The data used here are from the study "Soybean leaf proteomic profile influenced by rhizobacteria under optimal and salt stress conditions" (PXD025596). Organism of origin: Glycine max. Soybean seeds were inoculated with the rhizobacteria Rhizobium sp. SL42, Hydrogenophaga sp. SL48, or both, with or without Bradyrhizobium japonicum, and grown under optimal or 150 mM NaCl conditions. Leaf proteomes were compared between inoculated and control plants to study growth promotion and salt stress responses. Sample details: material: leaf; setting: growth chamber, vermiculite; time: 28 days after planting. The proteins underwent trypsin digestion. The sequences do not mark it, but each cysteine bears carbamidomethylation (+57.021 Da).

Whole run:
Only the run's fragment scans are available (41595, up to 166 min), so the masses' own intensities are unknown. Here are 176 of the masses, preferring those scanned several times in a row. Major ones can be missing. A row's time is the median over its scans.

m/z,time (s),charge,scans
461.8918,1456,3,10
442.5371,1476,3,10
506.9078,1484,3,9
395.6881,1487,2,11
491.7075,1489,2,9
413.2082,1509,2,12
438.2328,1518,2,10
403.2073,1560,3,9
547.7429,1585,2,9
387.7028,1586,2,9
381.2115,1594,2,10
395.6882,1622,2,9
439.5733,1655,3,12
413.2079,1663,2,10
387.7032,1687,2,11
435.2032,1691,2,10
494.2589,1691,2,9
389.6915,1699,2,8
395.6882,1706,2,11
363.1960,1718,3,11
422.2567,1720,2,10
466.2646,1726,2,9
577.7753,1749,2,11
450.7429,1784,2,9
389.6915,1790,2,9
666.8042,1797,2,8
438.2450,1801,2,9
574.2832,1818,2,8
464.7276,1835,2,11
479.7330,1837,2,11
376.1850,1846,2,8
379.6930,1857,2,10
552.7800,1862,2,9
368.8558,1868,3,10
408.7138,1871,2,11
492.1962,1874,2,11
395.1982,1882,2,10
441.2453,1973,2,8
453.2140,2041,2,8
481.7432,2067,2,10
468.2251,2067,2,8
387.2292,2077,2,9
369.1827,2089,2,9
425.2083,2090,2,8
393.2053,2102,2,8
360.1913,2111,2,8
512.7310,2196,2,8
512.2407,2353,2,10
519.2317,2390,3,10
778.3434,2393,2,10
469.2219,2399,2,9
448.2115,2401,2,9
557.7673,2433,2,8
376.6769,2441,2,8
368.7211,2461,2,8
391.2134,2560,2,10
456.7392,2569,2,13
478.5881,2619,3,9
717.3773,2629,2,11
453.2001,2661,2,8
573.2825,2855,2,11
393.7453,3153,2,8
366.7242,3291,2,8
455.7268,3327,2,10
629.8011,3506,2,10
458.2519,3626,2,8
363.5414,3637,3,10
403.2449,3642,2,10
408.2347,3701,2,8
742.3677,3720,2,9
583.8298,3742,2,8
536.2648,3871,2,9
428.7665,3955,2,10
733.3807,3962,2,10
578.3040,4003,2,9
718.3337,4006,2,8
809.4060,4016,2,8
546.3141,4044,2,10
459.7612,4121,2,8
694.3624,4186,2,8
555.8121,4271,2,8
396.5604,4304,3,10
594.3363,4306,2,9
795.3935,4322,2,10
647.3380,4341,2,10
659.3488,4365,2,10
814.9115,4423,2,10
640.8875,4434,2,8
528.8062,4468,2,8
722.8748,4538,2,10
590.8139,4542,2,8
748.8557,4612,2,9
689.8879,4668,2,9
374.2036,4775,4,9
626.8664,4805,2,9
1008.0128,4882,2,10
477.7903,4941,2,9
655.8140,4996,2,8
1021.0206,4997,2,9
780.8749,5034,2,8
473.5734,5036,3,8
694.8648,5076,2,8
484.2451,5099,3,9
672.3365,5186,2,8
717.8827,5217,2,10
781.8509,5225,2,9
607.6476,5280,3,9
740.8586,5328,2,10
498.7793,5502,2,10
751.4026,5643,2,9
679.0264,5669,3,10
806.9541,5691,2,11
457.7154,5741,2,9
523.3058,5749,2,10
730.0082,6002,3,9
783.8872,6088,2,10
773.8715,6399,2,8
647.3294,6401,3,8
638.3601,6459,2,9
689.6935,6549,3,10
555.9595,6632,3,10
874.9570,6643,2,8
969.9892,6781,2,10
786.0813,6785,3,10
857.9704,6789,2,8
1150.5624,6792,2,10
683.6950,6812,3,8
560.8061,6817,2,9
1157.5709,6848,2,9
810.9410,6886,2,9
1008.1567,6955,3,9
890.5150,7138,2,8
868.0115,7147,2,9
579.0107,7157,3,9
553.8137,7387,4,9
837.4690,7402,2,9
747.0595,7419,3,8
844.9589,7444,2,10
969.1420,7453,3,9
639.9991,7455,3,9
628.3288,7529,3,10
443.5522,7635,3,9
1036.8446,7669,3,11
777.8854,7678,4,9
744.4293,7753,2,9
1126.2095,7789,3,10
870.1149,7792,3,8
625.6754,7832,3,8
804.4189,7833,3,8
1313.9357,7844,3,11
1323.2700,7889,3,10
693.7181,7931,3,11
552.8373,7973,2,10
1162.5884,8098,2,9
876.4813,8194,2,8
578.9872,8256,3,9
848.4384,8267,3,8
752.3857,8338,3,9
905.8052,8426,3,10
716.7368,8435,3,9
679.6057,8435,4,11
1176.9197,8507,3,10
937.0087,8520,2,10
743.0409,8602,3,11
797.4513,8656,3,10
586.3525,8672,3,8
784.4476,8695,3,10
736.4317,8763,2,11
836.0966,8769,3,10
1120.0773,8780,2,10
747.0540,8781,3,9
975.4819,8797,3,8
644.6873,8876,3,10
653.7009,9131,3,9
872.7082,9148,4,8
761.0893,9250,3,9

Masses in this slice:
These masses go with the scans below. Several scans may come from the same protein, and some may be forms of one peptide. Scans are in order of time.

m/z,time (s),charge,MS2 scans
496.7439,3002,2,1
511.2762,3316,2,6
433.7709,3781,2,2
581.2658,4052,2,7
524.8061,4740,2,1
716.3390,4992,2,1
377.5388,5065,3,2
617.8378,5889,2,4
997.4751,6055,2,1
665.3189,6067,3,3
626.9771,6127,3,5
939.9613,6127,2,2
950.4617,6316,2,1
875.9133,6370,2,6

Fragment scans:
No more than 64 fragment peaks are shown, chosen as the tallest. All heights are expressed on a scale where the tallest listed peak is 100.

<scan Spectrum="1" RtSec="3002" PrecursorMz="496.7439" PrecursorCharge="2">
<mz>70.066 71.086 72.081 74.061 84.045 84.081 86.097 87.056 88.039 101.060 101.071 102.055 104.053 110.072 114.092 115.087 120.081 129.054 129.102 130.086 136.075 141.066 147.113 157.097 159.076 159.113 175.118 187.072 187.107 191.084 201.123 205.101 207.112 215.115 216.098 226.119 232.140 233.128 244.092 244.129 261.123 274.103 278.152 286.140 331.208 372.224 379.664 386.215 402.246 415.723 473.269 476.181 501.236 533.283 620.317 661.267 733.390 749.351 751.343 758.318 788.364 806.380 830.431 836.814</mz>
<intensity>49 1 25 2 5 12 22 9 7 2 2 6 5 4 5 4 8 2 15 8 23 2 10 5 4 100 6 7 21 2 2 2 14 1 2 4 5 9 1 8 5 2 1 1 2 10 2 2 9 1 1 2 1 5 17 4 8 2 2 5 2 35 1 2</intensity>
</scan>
Ion assignments: a2 = 159.113; y8 = 806.380; imm(V) = 72.081; b2 = 187.107; y6 = 620.317; internal VG-CO = 129.102; y4 = 402.246; b3 = 244.129; internal GE = 187.072; y1 = 175.118; imm(E) = 102.055; imm(M) = 104.053; imm(E-H2O) = 84.045; y5 = 533.283; internal VG = 157.097; y2 = 232.140; b3-H2O = 226.119; internal GE-CO = 159.076; y3 = 331.208; internal GES = 274.103; y8-H2O = 788.364; internal VGE = 286.140; y2-NH3 = 215.115
Sequence: SVGESMAVGR (prob. 98%)
Protein: Carbamoyl phosphate synthase arginine-specific large chain, chloroplastic (LOC100819867, K7M387)

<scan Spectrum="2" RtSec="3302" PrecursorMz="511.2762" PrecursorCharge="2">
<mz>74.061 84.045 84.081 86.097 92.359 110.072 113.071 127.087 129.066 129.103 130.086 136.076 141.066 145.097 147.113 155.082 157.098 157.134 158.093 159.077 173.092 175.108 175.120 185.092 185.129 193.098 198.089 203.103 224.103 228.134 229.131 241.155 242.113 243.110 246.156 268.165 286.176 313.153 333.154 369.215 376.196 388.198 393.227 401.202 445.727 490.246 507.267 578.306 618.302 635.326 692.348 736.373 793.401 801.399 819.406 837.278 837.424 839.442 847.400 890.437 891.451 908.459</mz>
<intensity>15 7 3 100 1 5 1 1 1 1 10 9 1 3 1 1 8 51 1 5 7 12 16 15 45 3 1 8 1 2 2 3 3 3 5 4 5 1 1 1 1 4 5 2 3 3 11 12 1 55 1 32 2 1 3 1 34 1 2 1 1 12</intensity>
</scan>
Ion assignments: imm(L/I) = 86.097; y6 = 635.326; a2 = 157.134; b2 = 185.129; y8 = 837.424; y7 = 736.373; y1 = 175.120; imm(T) = 74.061; internal TT-H2O = 185.092; y5 = 578.306; internal TT-CO = 175.108; y9 = 908.459; y4 = 507.267; internal TT = 203.103; internal AT = 173.092; y2 = 246.156; y3 = 393.227; internal TG = 159.077; b3 = 286.176; b3-H2O = 268.165; internal GAN = 243.110; y9-H2O²⁺ = 445.727; internal AT-CO = 145.097; y8-H2O = 819.406; y4-NH3 = 490.246; y2-NH3 = 229.131; y3-NH3 = 376.196; internal ANF = 333.154; y1-NH3 = 158.093; internal TG-H2O = 141.066; y6-NH3 = 618.302; internal AT-H2O = 155.082; internal GA = 129.066; b4-H2O = 369.215
Sequence: LATTGANFAR (prob. 99%)
Protein: Photosystem I reaction center subunit N, chloroplastic (LOC100306036, C6SXP5)

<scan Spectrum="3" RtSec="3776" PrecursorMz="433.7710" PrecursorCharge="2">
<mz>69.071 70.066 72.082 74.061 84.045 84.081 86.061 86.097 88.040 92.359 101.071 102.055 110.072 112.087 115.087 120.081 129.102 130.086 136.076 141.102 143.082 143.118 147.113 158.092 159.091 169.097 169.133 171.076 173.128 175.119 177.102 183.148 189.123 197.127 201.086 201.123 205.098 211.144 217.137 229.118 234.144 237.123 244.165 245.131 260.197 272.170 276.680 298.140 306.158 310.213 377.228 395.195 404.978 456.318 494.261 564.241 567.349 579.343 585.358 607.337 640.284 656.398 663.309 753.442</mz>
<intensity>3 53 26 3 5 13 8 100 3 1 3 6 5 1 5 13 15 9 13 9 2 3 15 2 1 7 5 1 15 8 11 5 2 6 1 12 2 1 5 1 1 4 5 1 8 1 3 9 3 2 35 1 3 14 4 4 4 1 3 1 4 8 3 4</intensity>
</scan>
Ion assignments: imm(L/I) = 86.097; imm(P) = 70.066; y7²⁺ = 377.228; imm(V) = 72.082; y1 = 147.113; y1-H2O = 129.102; y4 = 456.318; imm(K-NH3) = 84.081; y1-NH3 = 130.086; internal PAE = 298.140; internal PA-CO = 141.102; y2 = 260.197; y6 = 656.398; internal PA = 169.097; imm(E) = 102.055; internal PV = 197.127; imm(E-H2O) = 84.045; internal PV-CO = 169.133; a2 = 183.148; y5-H2O = 567.349; y7 = 753.442; internal PAEPV = 494.261; y5 = 585.358; internal PVL = 310.213; b2 = 211.144; internal PAEP = 395.195; internal AE = 201.086
Sequence: IPAEPVLK (prob. 95%)
Protein: Carbamoyl phosphate synthase arginine-specific large chain, chloroplastic (LOC100819867, K7M387)

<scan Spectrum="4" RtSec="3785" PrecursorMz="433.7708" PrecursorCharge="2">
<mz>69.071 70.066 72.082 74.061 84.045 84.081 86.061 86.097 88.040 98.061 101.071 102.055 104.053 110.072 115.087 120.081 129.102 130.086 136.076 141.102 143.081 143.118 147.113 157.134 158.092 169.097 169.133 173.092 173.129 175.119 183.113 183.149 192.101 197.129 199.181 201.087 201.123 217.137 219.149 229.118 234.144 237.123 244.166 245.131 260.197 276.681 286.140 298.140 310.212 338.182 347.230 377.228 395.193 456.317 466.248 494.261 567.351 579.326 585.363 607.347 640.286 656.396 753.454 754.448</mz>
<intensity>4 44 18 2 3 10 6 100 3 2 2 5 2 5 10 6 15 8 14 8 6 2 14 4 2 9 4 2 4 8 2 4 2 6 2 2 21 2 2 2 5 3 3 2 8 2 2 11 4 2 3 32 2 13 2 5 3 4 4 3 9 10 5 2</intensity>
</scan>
The same precursor as scan 3 and at about the same time. The peaks in common include that scan's y1, y2, y4, y5, y6, y7 and y7²⁺.
Ion assignments: imm(L/I) = 86.097; imm(P) = 70.066; y7²⁺ = 377.228; imm(V) = 72.082; y1-H2O = 129.102; y1 = 147.113; y4 = 456.317; internal PAE = 298.140; imm(K-NH3) = 84.081; y6 = 656.396; internal PA = 169.097; y2 = 260.197; y1-NH3 = 130.086; internal PA-CO = 141.102; internal PV = 197.129; imm(E) = 102.055; internal PAEPV = 494.261; y7 = 753.454; internal PV-CO = 169.133; y5 = 585.363; internal PVL = 310.212; a2 = 183.149; b6 = 607.347; imm(E-H2O) = 84.045; y5-H2O = 567.351; internal AE = 201.087; internal PAEP = 395.193; internal AE-CO = 173.092
Sequence: IPAEPVLK (prob. 95%)
Protein: Carbamoyl phosphate synthase arginine-specific large chain, chloroplastic (LOC100819867, K7M387)

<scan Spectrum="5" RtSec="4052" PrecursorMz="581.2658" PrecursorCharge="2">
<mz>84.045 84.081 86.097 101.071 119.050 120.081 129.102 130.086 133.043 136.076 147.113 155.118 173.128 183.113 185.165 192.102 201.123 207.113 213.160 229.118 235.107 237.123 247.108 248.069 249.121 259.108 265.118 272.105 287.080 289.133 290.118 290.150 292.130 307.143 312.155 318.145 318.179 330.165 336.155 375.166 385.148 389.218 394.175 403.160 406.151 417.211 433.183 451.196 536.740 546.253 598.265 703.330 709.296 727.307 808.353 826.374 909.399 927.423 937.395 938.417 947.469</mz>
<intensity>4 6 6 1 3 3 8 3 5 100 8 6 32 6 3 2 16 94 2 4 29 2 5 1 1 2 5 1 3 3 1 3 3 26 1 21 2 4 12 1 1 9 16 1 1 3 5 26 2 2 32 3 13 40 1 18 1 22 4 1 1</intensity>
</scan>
Ion assignments: imm(Y) = 136.076; a2 = 207.113; y6 = 727.307; internal TV-CO = 173.128; y5 = 598.265; b2 = 235.107; y2 = 307.143; y4 = 451.196; y8 = 927.423; b3-H2O = 318.145; y7 = 826.374; y3 = 394.175; internal TV = 201.123; y6-H2O = 709.296; b3 = 336.155; y1 = 147.113; y1-H2O = 129.102; imm(K-NH3) = 84.081; internal TV-H2O = 183.113; y4-H2O = 433.183; imm(C(cam)) = 133.043; internal YT = 265.118; internal YT-H2O = 247.108; internal VE = 229.118; internal TVE = 330.165; imm(E-H2O) = 84.045; internal FGS = 292.130; b4-H2O = 417.211; y2-H2O = 289.133; imm(F) = 120.081; y1-NH3 = 130.086; internal YT-CO = 237.123; b5-H2O = 546.253; y9-H2O²⁺ = 536.740; y2-NH3 = 290.118; internal SC = 248.069; internal TVE-H2O = 312.155
Sequence: AYTVEFGSCK (prob. 99%)
Protein: Photosystem I reaction center subunit N, chloroplastic (LOC100306036, C6SXP5)

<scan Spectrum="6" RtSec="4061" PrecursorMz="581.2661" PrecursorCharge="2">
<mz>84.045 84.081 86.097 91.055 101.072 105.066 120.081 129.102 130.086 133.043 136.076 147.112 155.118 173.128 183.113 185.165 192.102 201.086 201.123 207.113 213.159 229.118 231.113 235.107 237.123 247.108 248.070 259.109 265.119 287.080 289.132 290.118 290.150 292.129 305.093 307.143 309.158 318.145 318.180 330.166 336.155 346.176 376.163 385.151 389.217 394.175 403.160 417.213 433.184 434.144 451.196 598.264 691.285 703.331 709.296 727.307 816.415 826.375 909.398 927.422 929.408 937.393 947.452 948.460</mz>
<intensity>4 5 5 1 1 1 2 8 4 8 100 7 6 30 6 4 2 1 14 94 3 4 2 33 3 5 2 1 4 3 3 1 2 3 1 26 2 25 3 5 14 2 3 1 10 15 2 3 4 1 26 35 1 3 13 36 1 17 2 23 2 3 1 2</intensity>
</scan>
Same precursor as scan 5 and at about the same time. Recurring here: that scan's y1, y2, y3, y4, y5, y6, y7 and y8.
Ion assignments: imm(Y) = 136.076; a2 = 207.113; y6 = 727.307; y5 = 598.264; b2 = 235.107; internal TV-CO = 173.128; y2 = 307.143; y4 = 451.196; b3-H2O = 318.145; y8 = 927.422; y7 = 826.375; y3 = 394.175; internal TV = 201.123; b3 = 336.155; y6-H2O = 709.296; y1-H2O = 129.102; imm(C(cam)) = 133.043; y1 = 147.112; internal TV-H2O = 183.113; internal YT-H2O = 247.108; internal TVE = 330.166; imm(K-NH3) = 84.081; internal VE = 229.118; imm(E-H2O) = 84.045; internal YT = 265.119; y4-H2O = 433.184; y1-NH3 = 130.086; b4-H2O = 417.213; internal FGS = 292.129; internal GSC-H2O = 287.080; y2-H2O = 289.132; internal YT-CO = 237.123; y3-H2O = 376.163; internal SC = 248.070; imm(F) = 120.081; y2-NH3 = 290.118; internal GSC = 305.093
Sequence: AYTVEFGSCK (prob. 99%)
Protein: Photosystem I reaction center subunit N, chloroplastic (LOC100306036, C6SXP5)

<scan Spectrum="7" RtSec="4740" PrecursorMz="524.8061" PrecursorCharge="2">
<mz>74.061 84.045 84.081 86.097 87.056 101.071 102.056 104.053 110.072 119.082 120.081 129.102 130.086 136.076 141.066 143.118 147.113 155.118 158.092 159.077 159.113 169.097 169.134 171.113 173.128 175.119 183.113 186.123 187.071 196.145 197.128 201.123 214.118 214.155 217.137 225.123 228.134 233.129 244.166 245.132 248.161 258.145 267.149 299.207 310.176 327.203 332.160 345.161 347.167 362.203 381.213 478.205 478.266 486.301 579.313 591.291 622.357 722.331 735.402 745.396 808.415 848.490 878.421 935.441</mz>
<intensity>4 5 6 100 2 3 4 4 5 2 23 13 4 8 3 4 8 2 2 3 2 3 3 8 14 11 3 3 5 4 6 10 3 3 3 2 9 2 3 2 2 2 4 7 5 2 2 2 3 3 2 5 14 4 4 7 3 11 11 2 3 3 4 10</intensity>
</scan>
Ion assignments: imm(L/I) = 86.097; a2 = 173.128; y4 = 478.266; y1-H2O = 129.102; y7 = 735.402; b2 = 201.123; y1 = 147.113; imm(Y) = 136.076; imm(K-NH3) = 84.081; y2 = 310.176; y5 = 579.313; imm(T) = 74.061; y1-NH3 = 130.086; y8 = 848.490; internal PA = 169.097; b2-H2O = 183.113; internal PAY = 332.160; internal SLG = 258.145; y3 = 381.213
Sequence: LSLGVTPAYK (prob. 99%)
Protein: Carbamoyl phosphate synthase arginine-specific large chain, chloroplastic (LOC100819867, K7M387)
Another precursor seems to contribute: IGGVMIMGDR [z=2] - b2 = 171.113; y1 = 175.119; b3 = 228.134; b4 = 327.203; y3 = 347.167; y4 = 478.205; y5 = 591.291; y6 = 722.331; y8 = 878.421; y9 = 935.441

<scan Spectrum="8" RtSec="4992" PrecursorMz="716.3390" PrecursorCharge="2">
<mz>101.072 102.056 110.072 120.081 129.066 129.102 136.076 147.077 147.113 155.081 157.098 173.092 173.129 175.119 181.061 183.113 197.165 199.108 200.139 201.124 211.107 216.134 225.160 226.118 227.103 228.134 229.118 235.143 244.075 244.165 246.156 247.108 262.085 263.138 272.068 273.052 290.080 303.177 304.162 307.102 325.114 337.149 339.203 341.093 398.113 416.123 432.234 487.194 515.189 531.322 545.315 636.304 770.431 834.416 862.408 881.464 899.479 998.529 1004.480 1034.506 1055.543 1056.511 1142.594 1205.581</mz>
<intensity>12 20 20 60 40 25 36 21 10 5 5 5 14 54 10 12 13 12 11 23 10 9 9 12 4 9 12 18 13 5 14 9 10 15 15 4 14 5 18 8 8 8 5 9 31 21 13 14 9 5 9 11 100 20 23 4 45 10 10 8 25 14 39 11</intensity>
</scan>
Ion assignments: y6 = 770.431; y1 = 175.119; y7 = 899.479; y10 = 1142.594; b4-H2O = 416.123; a1 = 102.056; b2-H2O = 272.068; b2 = 290.080; y2 = 246.156; y3 = 432.234; imm(Q) = 101.072; a2 = 262.085; y8 = 998.529; y4 = 545.315; b5-H2O = 515.189; internal PQL = 339.203; y7-H2O = 881.464
Sequence: ECSGVEPQLWAR (prob. 99%)
Protein: Ribosomal protein/NADH dehydrogenase domain-containing protein (LOC100306515, C6SZP7)

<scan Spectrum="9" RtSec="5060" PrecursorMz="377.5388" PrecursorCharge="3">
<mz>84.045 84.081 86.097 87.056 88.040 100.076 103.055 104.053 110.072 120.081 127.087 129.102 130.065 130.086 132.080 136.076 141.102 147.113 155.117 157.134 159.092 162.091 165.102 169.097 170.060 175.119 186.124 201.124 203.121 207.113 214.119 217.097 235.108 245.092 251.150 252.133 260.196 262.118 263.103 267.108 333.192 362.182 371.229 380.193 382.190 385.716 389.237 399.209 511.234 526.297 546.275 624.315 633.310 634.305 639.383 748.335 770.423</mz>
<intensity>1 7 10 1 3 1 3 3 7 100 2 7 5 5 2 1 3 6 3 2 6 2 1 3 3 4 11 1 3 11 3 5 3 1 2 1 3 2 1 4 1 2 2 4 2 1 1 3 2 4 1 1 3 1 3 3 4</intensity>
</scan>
Ion assignments: imm(F) = 120.081; internal NV-CO = 186.124; imm(L/I) = 86.097; imm(H) = 110.072; imm(K-NH3) = 84.081; y1-H2O = 129.102; y1 = 147.113; y1-NH3 = 130.086; internal LHE = 380.193; y4 = 526.297; y6 = 770.423; internal HE = 267.108; imm(M) = 104.053; y5 = 639.383; internal NV = 214.119; y2 = 260.196; internal MLH = 382.190; y3-H2O = 371.229; internal MLHE = 511.234; b2 = 262.118; internal LH = 251.150; internal LHE-H2O = 362.182; y3 = 389.237; imm(N) = 87.056; imm(E-H2O) = 84.045; y6²⁺ = 385.716; b2-NH3 = 245.092; a3 = 333.192
Sequence: FNVMLHELK (prob. 99%)
Protein: Carbamoyl phosphate synthase arginine-specific large chain, chloroplastic (LOC100819867, K7M387)
Another precursor seems to contribute: FSFDSFSHR [z=3] - y1 = 175.119; b2 = 235.108; y3 = 399.209; y4 = 546.275; y5 = 633.310; y6 = 748.335

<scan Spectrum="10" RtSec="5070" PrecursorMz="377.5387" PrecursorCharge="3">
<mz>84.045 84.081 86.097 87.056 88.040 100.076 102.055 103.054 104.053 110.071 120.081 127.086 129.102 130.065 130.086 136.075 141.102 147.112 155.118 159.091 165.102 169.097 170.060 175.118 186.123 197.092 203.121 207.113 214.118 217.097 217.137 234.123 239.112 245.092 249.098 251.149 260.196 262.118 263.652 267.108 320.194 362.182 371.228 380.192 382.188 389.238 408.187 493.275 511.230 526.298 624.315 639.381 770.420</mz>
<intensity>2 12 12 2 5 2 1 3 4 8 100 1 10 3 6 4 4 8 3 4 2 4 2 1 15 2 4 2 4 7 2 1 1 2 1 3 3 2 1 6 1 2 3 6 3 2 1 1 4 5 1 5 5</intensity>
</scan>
The same precursor as scan 9 and at about the same time. Recurring here: scan 9's b2, y1, y2, y3, y4, y5 and y6.
Ion assignments: imm(F) = 120.081; internal NV-CO = 186.123; imm(L/I) = 86.097; imm(K-NH3) = 84.081; y1-H2O = 129.102; y1 = 147.112; imm(H) = 110.071; y1-NH3 = 130.086; internal LHE = 380.192; internal HE = 267.108; y6 = 770.420; y4 = 526.298; y5 = 639.381; imm(M) = 104.053; internal MLHE = 511.230; internal NV = 214.118; y2 = 260.196; internal LH = 251.149; y3-H2O = 371.228; internal MLH = 382.188; b2-NH3 = 245.092; internal LHE-H2O = 362.182; b2 = 262.118; y3 = 389.238; imm(E-H2O) = 84.045; imm(N) = 87.056; internal LHEL = 493.275; internal HE-H2O = 249.098; imm(E) = 102.055; y5²⁺ = 320.194; y4²⁺ = 263.652; a2 = 234.123; internal HE-CO = 239.112
Sequence: FNVMLHELK (prob. 99%)
Protein: Carbamoyl phosphate synthase arginine-specific large chain, chloroplastic (LOC100819867, K7M387)

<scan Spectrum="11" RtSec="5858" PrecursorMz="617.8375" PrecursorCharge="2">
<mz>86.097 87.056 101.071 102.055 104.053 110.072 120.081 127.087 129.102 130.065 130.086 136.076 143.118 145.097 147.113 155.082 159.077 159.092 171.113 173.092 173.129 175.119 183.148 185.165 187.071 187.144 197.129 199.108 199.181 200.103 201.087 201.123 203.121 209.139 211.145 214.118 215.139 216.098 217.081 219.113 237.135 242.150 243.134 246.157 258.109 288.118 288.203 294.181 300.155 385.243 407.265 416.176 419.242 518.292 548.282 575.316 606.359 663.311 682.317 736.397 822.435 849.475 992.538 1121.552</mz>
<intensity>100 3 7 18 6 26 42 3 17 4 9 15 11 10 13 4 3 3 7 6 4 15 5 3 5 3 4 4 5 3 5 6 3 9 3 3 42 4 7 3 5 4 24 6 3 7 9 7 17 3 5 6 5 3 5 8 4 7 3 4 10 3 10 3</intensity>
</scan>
Ion assignments: imm(L/I) = 86.097; a2 = 215.139; imm(F) = 120.081; b2 = 243.134; imm(E) = 102.055; b3 = 300.155; y1-H2O = 129.102; y1 = 147.113; internal GL-CO = 143.118; y9 = 992.538; y7 = 822.435; y1-NH3 = 130.086; internal SE = 217.081; internal SEA = 288.118; internal GL = 171.113; y2 = 294.181; imm(Q) = 101.071; internal SEAQ = 416.176; internal LS = 201.123; internal EA-CO = 173.092; y3 = 407.265; internal EG = 187.071; internal EA = 201.087; y5 = 606.359; internal QI = 242.150; internal LS-CO = 173.129; internal EG-CO = 159.077; internal AQ = 200.103; y4-NH3 = 518.292
Sequence: LEGLSEAQIFK (prob. 99%)
Protein: Ribosomal protein/NADH dehydrogenase domain-containing protein (LOC100306515, C6SZP7)

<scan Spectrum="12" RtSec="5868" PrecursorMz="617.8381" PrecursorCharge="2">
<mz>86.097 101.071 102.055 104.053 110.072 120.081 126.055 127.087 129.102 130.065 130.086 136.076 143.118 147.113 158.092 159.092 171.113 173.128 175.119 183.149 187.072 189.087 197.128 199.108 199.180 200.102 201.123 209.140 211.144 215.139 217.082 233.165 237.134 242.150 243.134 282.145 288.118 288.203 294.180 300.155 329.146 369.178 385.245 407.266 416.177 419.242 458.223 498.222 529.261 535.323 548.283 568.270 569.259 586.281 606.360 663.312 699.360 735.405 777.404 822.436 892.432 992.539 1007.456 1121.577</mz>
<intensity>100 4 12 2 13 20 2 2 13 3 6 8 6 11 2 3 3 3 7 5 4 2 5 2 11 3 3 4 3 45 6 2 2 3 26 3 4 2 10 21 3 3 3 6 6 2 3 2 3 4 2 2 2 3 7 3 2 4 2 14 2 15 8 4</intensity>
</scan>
Same precursor as scan 11 and at about the same time. The peaks in common include scan 11's b2, b3, y1, y2, y3, y5, y7 and y9.
Ion assignments: imm(L/I) = 86.097; a2 = 215.139; b2 = 243.134; b3 = 300.155; imm(F) = 120.081; y9 = 992.539; y7 = 822.436; y1-H2O = 129.102; imm(E) = 102.055; y1 = 147.113; y2 = 294.180; y5 = 606.360; internal SE = 217.082; y1-NH3 = 130.086; internal GL-CO = 143.118; internal SEAQ = 416.177; y3 = 407.266; y10 = 1121.577; internal SEA = 288.118; internal EG = 187.072; y6 = 735.405; y4 = 535.323; imm(Q) = 101.071; internal AQ = 200.102; internal GL = 171.113; internal LS = 201.123; internal EAQ = 329.146; internal QI = 242.150; internal LS-CO = 173.128; b3-H2O = 282.145; internal SE-CO = 189.087
Sequence: LEGLSEAQIFK (prob. 99%)
Protein: Ribosomal protein/NADH dehydrogenase domain-containing protein (LOC100306515, C6SZP7)

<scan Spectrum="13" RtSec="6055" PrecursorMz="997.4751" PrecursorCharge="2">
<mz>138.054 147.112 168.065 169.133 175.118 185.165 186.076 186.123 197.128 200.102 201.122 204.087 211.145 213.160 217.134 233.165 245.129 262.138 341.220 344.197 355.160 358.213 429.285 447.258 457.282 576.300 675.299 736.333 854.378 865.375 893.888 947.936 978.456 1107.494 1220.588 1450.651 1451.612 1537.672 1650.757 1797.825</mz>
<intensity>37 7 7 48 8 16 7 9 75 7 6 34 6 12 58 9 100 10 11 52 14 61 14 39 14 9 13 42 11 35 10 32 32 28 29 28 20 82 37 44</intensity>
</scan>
Ion assignments: internal PF = 245.129; y13 = 1537.672; b2 = 197.128; internal PFL = 358.213; internal PF-CO = 217.134; b3 = 344.197; a2 = 169.133; y15 = 1797.825; y6 = 736.333; y4 = 447.258; y14 = 1650.757; y7 = 865.375; y16²⁺ = 947.936; y8 = 978.456; y10 = 1220.588; y9 = 1107.494; y12 = 1450.651; a4 = 429.285; b4 = 457.282; internal PFLSDD = 675.299; y2 = 262.138; y5 = 576.300; internal GK = 186.123; y1 = 147.112; internal LS = 201.122
Sequence: VPFLSDDLELECEGKDK (prob. 99%)
Protein: Photosystem I reaction center subunit N, chloroplastic (LOC100306036, C6SXP5)

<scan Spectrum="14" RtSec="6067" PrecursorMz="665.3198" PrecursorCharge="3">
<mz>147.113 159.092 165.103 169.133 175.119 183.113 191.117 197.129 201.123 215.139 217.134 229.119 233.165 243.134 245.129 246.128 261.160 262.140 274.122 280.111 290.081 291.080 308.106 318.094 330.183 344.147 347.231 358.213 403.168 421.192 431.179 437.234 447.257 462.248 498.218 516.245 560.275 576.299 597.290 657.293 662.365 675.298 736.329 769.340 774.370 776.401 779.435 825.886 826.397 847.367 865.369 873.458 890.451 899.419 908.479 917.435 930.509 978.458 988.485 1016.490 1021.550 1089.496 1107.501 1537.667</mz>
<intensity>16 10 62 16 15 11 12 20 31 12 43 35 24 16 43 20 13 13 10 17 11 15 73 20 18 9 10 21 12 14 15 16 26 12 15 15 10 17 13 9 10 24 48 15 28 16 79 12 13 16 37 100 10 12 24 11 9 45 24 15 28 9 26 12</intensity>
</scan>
The same neutral mass as scan 13, in a different charge state and at about the same time. Shared peaks include that scan's y2, y4, y5, y6, y7, y8, y9 and y13.
Ion assignments: y6 = 736.329; y8 = 978.458; y7 = 865.369; b7 = 774.370; y9 = 1107.501; y4 = 447.257; internal PFLSDD = 675.298; internal PFL = 358.213; b2 = 197.129; internal SDD = 318.094; y5 = 576.299; y7-H2O = 847.367; a2 = 169.133; y1 = 147.113; y13²⁺ = 769.340; internal LSDD = 431.179; b9 = 1016.490; y2 = 262.140; y15²⁺ = 899.419; y13 = 1537.667; internal LEC = 403.168; y14²⁺ = 825.886; internal PFLSD = 560.275; y9-H2O = 1089.496; internal DDL = 344.147
Sequence: VPFLSDDLELECEGKDK (prob. 99%)
Protein: Photosystem I reaction center subunit N, chloroplastic (LOC100306036, C6SXP5)
Another precursor seems to contribute: FCLEPTSFTVK [z=2] - b2 = 308.106; y3 = 347.231; b3 = 421.192; y7 = 779.435; y8 = 908.479

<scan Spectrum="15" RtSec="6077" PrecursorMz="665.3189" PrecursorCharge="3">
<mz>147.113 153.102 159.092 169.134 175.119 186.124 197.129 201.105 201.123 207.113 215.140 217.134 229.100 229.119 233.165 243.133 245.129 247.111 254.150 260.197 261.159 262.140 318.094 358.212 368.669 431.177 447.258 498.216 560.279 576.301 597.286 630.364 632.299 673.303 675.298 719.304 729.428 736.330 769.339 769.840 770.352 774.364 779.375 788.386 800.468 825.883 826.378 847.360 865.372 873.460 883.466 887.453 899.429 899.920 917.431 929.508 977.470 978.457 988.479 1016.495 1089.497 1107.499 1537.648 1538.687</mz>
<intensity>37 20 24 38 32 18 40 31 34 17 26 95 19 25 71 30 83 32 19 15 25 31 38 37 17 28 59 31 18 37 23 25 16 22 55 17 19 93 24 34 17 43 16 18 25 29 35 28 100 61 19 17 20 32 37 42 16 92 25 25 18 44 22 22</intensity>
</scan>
The same neutral mass as scan 13, in a different charge state and at about the same time. Shared peaks include scan 13's y1, y2, y4, y5, y6, y7, y8 and y9.
Ion assignments: y7 = 865.372; y6 = 736.330; y8 = 978.457; y4 = 447.258; internal PFLSDD = 675.298; y9 = 1107.499; b7 = 774.364; b2 = 197.129; internal SDD = 318.094; a2 = 169.134; internal PFL = 358.212; y1 = 147.113; y5 = 576.301; y14²⁺+i = 826.378; y13²⁺+i = 769.840; y2 = 262.140; y14²⁺ = 825.883; y7-H2O = 847.360; internal LSDD = 431.177; b9 = 1016.495; y13²⁺ = 769.339; y9-H2O = 1089.497; y6-NH3 = 719.304; y6²⁺ = 368.669; b8 = 887.453; y16³⁺ = 632.299
Sequence: VPFLSDDLELECEGKDK (prob. 99%)
Protein: Photosystem I reaction center subunit N, chloroplastic (LOC100306036, C6SXP5)

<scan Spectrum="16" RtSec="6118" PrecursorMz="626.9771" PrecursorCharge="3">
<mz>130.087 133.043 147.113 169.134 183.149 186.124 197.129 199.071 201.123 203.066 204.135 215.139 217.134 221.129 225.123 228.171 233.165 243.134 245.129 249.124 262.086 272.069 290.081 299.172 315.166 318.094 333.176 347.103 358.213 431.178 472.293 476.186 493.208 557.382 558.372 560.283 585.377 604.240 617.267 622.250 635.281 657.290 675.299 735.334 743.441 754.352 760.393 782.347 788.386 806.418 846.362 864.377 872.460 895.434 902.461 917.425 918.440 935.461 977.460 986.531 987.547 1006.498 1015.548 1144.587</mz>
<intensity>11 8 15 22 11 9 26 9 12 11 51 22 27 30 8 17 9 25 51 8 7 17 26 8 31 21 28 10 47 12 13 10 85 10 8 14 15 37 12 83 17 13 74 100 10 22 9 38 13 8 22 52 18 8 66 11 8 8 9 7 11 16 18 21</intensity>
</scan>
Ion assignments: y6 = 735.334; y4 = 493.208; y5 = 622.250; internal PFLSDD = 675.299; b8 = 902.461; y7 = 864.377; y2 = 204.135; internal PF = 245.129; internal PFL = 358.213; y5-H2O = 604.240; y3-H2O = 315.166; y3 = 333.176; internal PF-CO = 217.134; internal VP = 197.129; internal EC = 290.081; internal LE = 243.134; internal LE-CO = 215.139; internal VP-CO = 169.134; y7-H2O = 846.362; internal SDD = 318.094; b10 = 1144.587; b9 = 1015.548; internal EC-H2O = 272.069; b2 = 228.171; y1 = 147.113; b5 = 585.377; b4 = 472.293; internal LS = 201.123; internal LSDD = 431.178; y1-NH3 = 130.087; internal SD = 203.066; a9 = 987.547; a5 = 557.382; internal CEG = 347.103; y4-NH3 = 476.186; y2-H2O = 186.124; y8 = 977.460; imm(C(cam)) = 133.043; internal LE-H2O = 225.123; internal EC-CO = 262.086
Sequence: KVPFLSDDLELECEGK (prob. 99%)
Protein: Photosystem I reaction center subunit N, chloroplastic (LOC100306036, C6SXP5)

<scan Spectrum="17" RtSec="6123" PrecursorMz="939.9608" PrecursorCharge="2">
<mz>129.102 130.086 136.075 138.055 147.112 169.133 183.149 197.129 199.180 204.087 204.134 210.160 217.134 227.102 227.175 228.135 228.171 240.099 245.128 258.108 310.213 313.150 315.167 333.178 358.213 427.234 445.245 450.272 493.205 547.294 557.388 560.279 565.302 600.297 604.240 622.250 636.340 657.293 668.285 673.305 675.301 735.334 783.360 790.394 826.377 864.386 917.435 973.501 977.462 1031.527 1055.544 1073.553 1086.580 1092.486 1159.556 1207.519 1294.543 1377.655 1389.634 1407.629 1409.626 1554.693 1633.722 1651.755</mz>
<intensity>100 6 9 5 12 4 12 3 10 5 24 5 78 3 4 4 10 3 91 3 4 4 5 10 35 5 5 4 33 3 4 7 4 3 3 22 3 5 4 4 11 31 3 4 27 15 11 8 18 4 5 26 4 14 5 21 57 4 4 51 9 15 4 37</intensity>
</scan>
The same neutral mass as scan 16, at another charge and at about the same time. Shared peaks include that scan's y1, y2, y3, y4, y5, y6, y7 and y8.
Ion assignments: y1-H2O = 129.102; internal PF = 245.128; internal PF-CO = 217.134; y11 = 1294.543; y12 = 1407.629; y14 = 1651.755; internal PFL = 358.213; y4 = 493.205; y6 = 735.334; y14²⁺ = 826.377; y2 = 204.134; y5 = 622.250; y10 = 1207.519; y8 = 977.462; y7 = 864.386; y13 = 1554.693; y9 = 1092.486; y1 = 147.112; internal PFLSDD = 675.301; b2 = 228.171; y3 = 333.178; y1-NH3 = 130.086; b2-H2O = 210.160; y3-H2O = 315.167; internal PFLS = 445.245; y14-H2O = 1633.722; y12-H2O = 1389.634; internal VP-CO = 169.133; y5-H2O = 604.240; internal VP = 197.129
Sequence: KVPFLSDDLELECEGK (prob. 99%)
Protein: Photosystem I reaction center subunit N, chloroplastic (LOC100306036, C6SXP5)

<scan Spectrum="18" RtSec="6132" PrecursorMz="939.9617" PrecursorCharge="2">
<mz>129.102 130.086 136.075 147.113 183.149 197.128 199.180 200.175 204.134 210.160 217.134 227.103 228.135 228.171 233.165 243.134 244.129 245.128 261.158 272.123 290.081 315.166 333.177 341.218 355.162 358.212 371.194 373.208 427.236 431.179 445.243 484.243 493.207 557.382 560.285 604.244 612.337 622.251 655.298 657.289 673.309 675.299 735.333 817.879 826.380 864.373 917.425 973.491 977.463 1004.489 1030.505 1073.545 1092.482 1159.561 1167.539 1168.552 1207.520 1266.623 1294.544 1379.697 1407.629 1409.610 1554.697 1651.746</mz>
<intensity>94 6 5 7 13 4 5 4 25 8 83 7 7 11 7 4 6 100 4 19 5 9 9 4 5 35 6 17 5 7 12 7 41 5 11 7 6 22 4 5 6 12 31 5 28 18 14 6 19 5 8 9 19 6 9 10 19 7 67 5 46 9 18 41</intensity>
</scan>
The same neutral mass as scan 16, in a different charge state and at about the same time. Recurring here: scan 16's y1, y2, y3, y4, y5, y6, y7 and y8.
Ion assignments: internal PF = 245.128; y1-H2O = 129.102; internal PF-CO = 217.134; y11 = 1294.544; y12 = 1407.629; y14 = 1651.746; y4 = 493.207; internal PFL = 358.212; y6 = 735.333; y14²⁺ = 826.380; y2 = 204.134; y5 = 622.251; y10 = 1207.520; y8 = 977.463; y9 = 1092.482; y13 = 1554.697; y7 = 864.373; internal PFLSDD = 675.299; internal PFLS = 445.243; b2 = 228.171; y3 = 333.177; y3-H2O = 315.166; b2-H2O = 210.160; y1 = 147.113; internal FL-CO = 233.165; internal LSDD = 431.179; y5-H2O = 604.244; y1-NH3 = 130.086; internal EC = 290.081; internal LE = 243.134; internal VP = 197.128; a2 = 200.175; internal FL = 261.158
Sequence: KVPFLSDDLELECEGK (prob. 99%)
Protein: Photosystem I reaction center subunit N, chloroplastic (LOC100306036, C6SXP5)

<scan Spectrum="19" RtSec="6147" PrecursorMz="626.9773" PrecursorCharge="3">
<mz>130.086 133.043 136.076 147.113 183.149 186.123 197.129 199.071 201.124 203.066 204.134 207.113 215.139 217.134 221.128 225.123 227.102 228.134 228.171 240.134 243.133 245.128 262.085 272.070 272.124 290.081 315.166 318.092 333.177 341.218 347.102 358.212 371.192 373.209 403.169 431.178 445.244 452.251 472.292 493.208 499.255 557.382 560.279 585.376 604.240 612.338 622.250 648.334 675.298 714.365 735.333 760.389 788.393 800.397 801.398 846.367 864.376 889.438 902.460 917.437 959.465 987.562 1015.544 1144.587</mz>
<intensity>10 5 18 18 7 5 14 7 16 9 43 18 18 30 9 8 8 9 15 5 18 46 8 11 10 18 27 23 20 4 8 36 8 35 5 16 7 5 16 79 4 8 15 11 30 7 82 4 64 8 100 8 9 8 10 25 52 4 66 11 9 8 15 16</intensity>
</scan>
Same precursor as scan 16 and at about the same time. Shared peaks include that scan's b10, y1, y2, y3, y4, y5, y6 and y7.
Ion assignments: y6 = 735.333; y5 = 622.250; y4 = 493.208; b8 = 902.460; internal PFLSDD = 675.298; y7 = 864.376; internal PF = 245.128; y2 = 204.134; internal PFL = 358.212; y5-H2O = 604.240; internal PF-CO = 217.134; y3-H2O = 315.166; y7-H2O = 846.367; internal SDD = 318.092; y3 = 333.177; internal EC = 290.081; y1 = 147.113; internal LE-CO = 215.139; internal LE = 243.133; b10 = 1144.587; b4 = 472.292; internal LSDD = 431.178; internal LS = 201.124; b9 = 1015.544; b2 = 228.171; internal VP = 197.129; b5 = 585.376; internal EC-H2O = 272.070; y1-NH3 = 130.086; internal SD = 203.066; b4-NH3²⁺ = 228.134; a5 = 557.382; internal LE-H2O = 225.123; internal CEG = 347.102; internal EC-CO = 262.085; internal PFLS = 445.244; y2-H2O = 186.123; imm(C(cam)) = 133.043
Sequence: KVPFLSDDLELECEGK (prob. 99%)
Protein: Photosystem I reaction center subunit N, chloroplastic (LOC100306036, C6SXP5)

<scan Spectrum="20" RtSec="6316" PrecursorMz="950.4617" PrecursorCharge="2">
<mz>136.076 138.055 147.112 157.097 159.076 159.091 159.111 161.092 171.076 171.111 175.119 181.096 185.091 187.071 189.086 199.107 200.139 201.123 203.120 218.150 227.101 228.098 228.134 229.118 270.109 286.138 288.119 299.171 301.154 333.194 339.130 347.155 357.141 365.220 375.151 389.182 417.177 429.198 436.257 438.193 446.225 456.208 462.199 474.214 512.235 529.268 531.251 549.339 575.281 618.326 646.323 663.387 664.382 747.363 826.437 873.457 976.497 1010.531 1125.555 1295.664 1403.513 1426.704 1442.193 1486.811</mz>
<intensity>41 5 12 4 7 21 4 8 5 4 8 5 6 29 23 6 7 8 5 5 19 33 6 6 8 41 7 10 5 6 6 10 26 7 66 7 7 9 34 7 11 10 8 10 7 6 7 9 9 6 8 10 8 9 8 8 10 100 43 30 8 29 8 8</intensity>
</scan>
Ion assignments: y9 = 1010.531; b4 = 375.151; y10 = 1125.555; imm(Y) = 136.076; internal GEV = 286.138; y4 = 436.257; b3-H2O = 228.098; y12 = 1295.664; y13 = 1426.704; internal GE = 187.071; b4-H2O = 357.141; b2 = 189.086; y1 = 147.112; a5 = 446.225; y6 = 663.387; a4 = 347.155; b5 = 474.214; b5-H2O = 456.208; internal NIA = 299.171; internal PSYNI = 575.281; y5 = 549.339; internal TGE-H2O = 270.109; internal PSYN = 462.199; internal PSYNIA = 646.323; a2 = 161.092; y7 = 826.437; y2-NH3 = 201.123; internal TG = 159.076; internal GEVM = 417.177; internal TGE = 288.119; y3 = 365.220; y2-H2O = 200.139; internal PS = 185.091; internal EV = 229.118; internal NI = 228.134; y2 = 218.150; b2-H2O = 171.076; internal GI = 171.111; internal PS-CO = 157.097
Sequence: STGEVMGIDPSYNIAFAK (prob. 99%)
Protein: Carbamoyl phosphate synthase arginine-specific large chain, chloroplastic (LOC100819867, K7M387)

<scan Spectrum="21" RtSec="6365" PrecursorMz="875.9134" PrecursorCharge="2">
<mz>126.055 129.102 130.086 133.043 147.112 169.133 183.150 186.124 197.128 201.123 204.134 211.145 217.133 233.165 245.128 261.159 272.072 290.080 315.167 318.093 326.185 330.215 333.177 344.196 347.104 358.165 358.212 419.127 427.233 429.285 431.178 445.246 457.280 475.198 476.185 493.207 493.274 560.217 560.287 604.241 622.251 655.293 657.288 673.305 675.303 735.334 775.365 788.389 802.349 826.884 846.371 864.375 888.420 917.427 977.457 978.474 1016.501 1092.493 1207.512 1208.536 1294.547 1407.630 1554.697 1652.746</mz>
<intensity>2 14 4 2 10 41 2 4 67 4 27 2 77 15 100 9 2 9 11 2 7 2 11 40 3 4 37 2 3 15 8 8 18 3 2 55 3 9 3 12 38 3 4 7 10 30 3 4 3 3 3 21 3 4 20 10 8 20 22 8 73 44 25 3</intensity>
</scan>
Against scan 17, the neutral mass is about 128.09 Da lighter. Recurring here: scan 17's y6, y7, y8, y9, y10, y11, y12 and y13.
Ion assignments: internal PF = 245.128; internal PF-CO = 217.133; y11 = 1294.547; b2 = 197.128; y4 = 493.207; y12 = 1407.630; a2 = 169.133; b3 = 344.196; y5 = 622.251; internal PFL = 358.212; y6 = 735.334; y2 = 204.134; y13 = 1554.697; y10 = 1207.512; y7 = 864.375; y8 = 977.457; y9 = 1092.493; b4 = 457.280; internal FL-CO = 233.165; a4 = 429.285; y1-H2O = 129.102; y5-H2O = 604.241; y3-H2O = 315.167; y3 = 333.177; y1 = 147.112; internal PFLSDD = 675.303; internal EC = 290.080; internal FL = 261.159; internal PFLS = 445.246; b9 = 1016.501; internal LSDD = 431.178; b3-H2O = 326.185; internal LS = 201.123; y1-NH3 = 130.086; y2-H2O = 186.124; y7-H2O = 846.371; y4-H2O = 475.198; internal CEG = 347.104; y4-NH3 = 476.185; internal SDD = 318.093; imm(C(cam)) = 133.043; internal EC-H2O = 272.072
Sequence: VPFLSDDLELECEGK (prob. 99%)
Protein: Photosystem I reaction center subunit N, chloroplastic (LOC100306036, C6SXP5)

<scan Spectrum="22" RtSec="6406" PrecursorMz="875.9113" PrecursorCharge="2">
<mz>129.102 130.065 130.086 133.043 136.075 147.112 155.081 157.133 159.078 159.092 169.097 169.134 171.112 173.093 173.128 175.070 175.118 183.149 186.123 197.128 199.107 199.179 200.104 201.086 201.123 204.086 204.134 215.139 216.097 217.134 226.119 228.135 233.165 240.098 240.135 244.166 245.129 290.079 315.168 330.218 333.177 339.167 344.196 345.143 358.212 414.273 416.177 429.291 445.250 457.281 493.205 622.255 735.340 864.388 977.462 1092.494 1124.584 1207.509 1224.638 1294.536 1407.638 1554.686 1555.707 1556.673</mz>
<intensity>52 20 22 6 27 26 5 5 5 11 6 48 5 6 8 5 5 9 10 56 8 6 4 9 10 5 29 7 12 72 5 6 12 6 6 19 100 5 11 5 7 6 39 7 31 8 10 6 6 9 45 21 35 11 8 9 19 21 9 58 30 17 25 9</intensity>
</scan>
The same precursor as scan 21. Recurring here: scan 21's y6, y7, y8, y9, y10, y11, y12 and y13.
Ion assignments: internal PF = 245.129; internal PF-CO = 217.134; y11 = 1294.536; b2 = 197.128; y1-H2O = 129.102; a2 = 169.134; y4 = 493.205; b3 = 344.196; y6 = 735.340; internal PFL = 358.212; y12 = 1407.638; y2 = 204.134; y1 = 147.112; y1-NH3 = 130.086; y10 = 1207.509; y5 = 622.255; y13 = 1554.686; y3-H2O = 315.168; y7 = 864.388; y2-H2O = 186.123; internal LS = 201.123; y9 = 1092.494; b4 = 457.281; internal LS-CO = 173.128; y8 = 977.462; y3 = 333.177; imm(C(cam)) = 133.043; internal EC = 290.079
Sequence: VPFLSDDLELECEGK (prob. 99%)
Protein: Photosystem I reaction center subunit N, chloroplastic (LOC100306036, C6SXP5)

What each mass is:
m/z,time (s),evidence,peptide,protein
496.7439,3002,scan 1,SVGESMAVGR,"Carbamoyl phosphate synthase arginine-specific large chain, chloroplastic (K7M387)"
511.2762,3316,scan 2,LATTGANFAR,"Photosystem I reaction center subunit N, chloroplastic (C6SXP5)"
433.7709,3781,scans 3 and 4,IPAEPVLK,"Carbamoyl phosphate synthase arginine-specific large chain, chloroplastic (K7M387)"
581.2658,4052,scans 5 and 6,AYTVEFGSCK,"Photosystem I reaction center subunit N, chloroplastic (C6SXP5)"
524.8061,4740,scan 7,LSLGVTPAYK,"Carbamoyl phosphate synthase arginine-specific large chain, chloroplastic (K7M387)"
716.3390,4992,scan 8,ECSGVEPQLWAR,Ribosomal protein/NADH dehydrogenase domain-containing protein (C6SZP7)
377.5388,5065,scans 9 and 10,FNVMLHELK,"Carbamoyl phosphate synthase arginine-specific large chain, chloroplastic (K7M387)"
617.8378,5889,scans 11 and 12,LEGLSEAQIFK,Ribosomal protein/NADH dehydrogenase domain-containing protein (C6SZP7)
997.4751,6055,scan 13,VPFLSDDLELECEGKDK,"Photosystem I reaction center subunit N, chloroplastic (C6SXP5)"
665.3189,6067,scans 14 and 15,VPFLSDDLELECEGKDK,"Photosystem I reaction center subunit N, chloroplastic (C6SXP5)"
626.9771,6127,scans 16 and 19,KVPFLSDDLELECEGK,"Photosystem I reaction center subunit N, chloroplastic (C6SXP5)"
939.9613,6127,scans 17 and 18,KVPFLSDDLELECEGK,"Photosystem I reaction center subunit N, chloroplastic (C6SXP5)"
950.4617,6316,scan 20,STGEVMGIDPSYNIAFAK,"Carbamoyl phosphate synthase arginine-specific large chain, chloroplastic (K7M387)"
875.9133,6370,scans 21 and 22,VPFLSDDLELECEGK,"Photosystem I reaction center subunit N, chloroplastic (C6SXP5)"

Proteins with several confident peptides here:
- Scans 1, 3, 4, 7, 9, 10 and 20: 5 peptides of Carbamoyl phosphate synthase arginine-specific large chain, chloroplastic (LOC100819867, K7M387). These scans cover residues 454-463, 592-601, 764-772, 1001-1018 and 1074-1081 of its 1166 residues.
- Scans 2, 5, 6, 13, 14, 15, 16, 17, 18, 19, 21 and 22: 5 peptides of Photosystem I reaction center subunit N, chloroplastic (LOC100306036, C6SXP5). These scans cover residues 103-122 and 138-155 of its 166 residues.
- Scans 8, 11 and 12: 2 peptides of Ribosomal protein/NADH dehydrogenase domain-containing protein (LOC100306515, C6SZP7). These scans cover residues 52-63 and 74-84 of its 98 residues.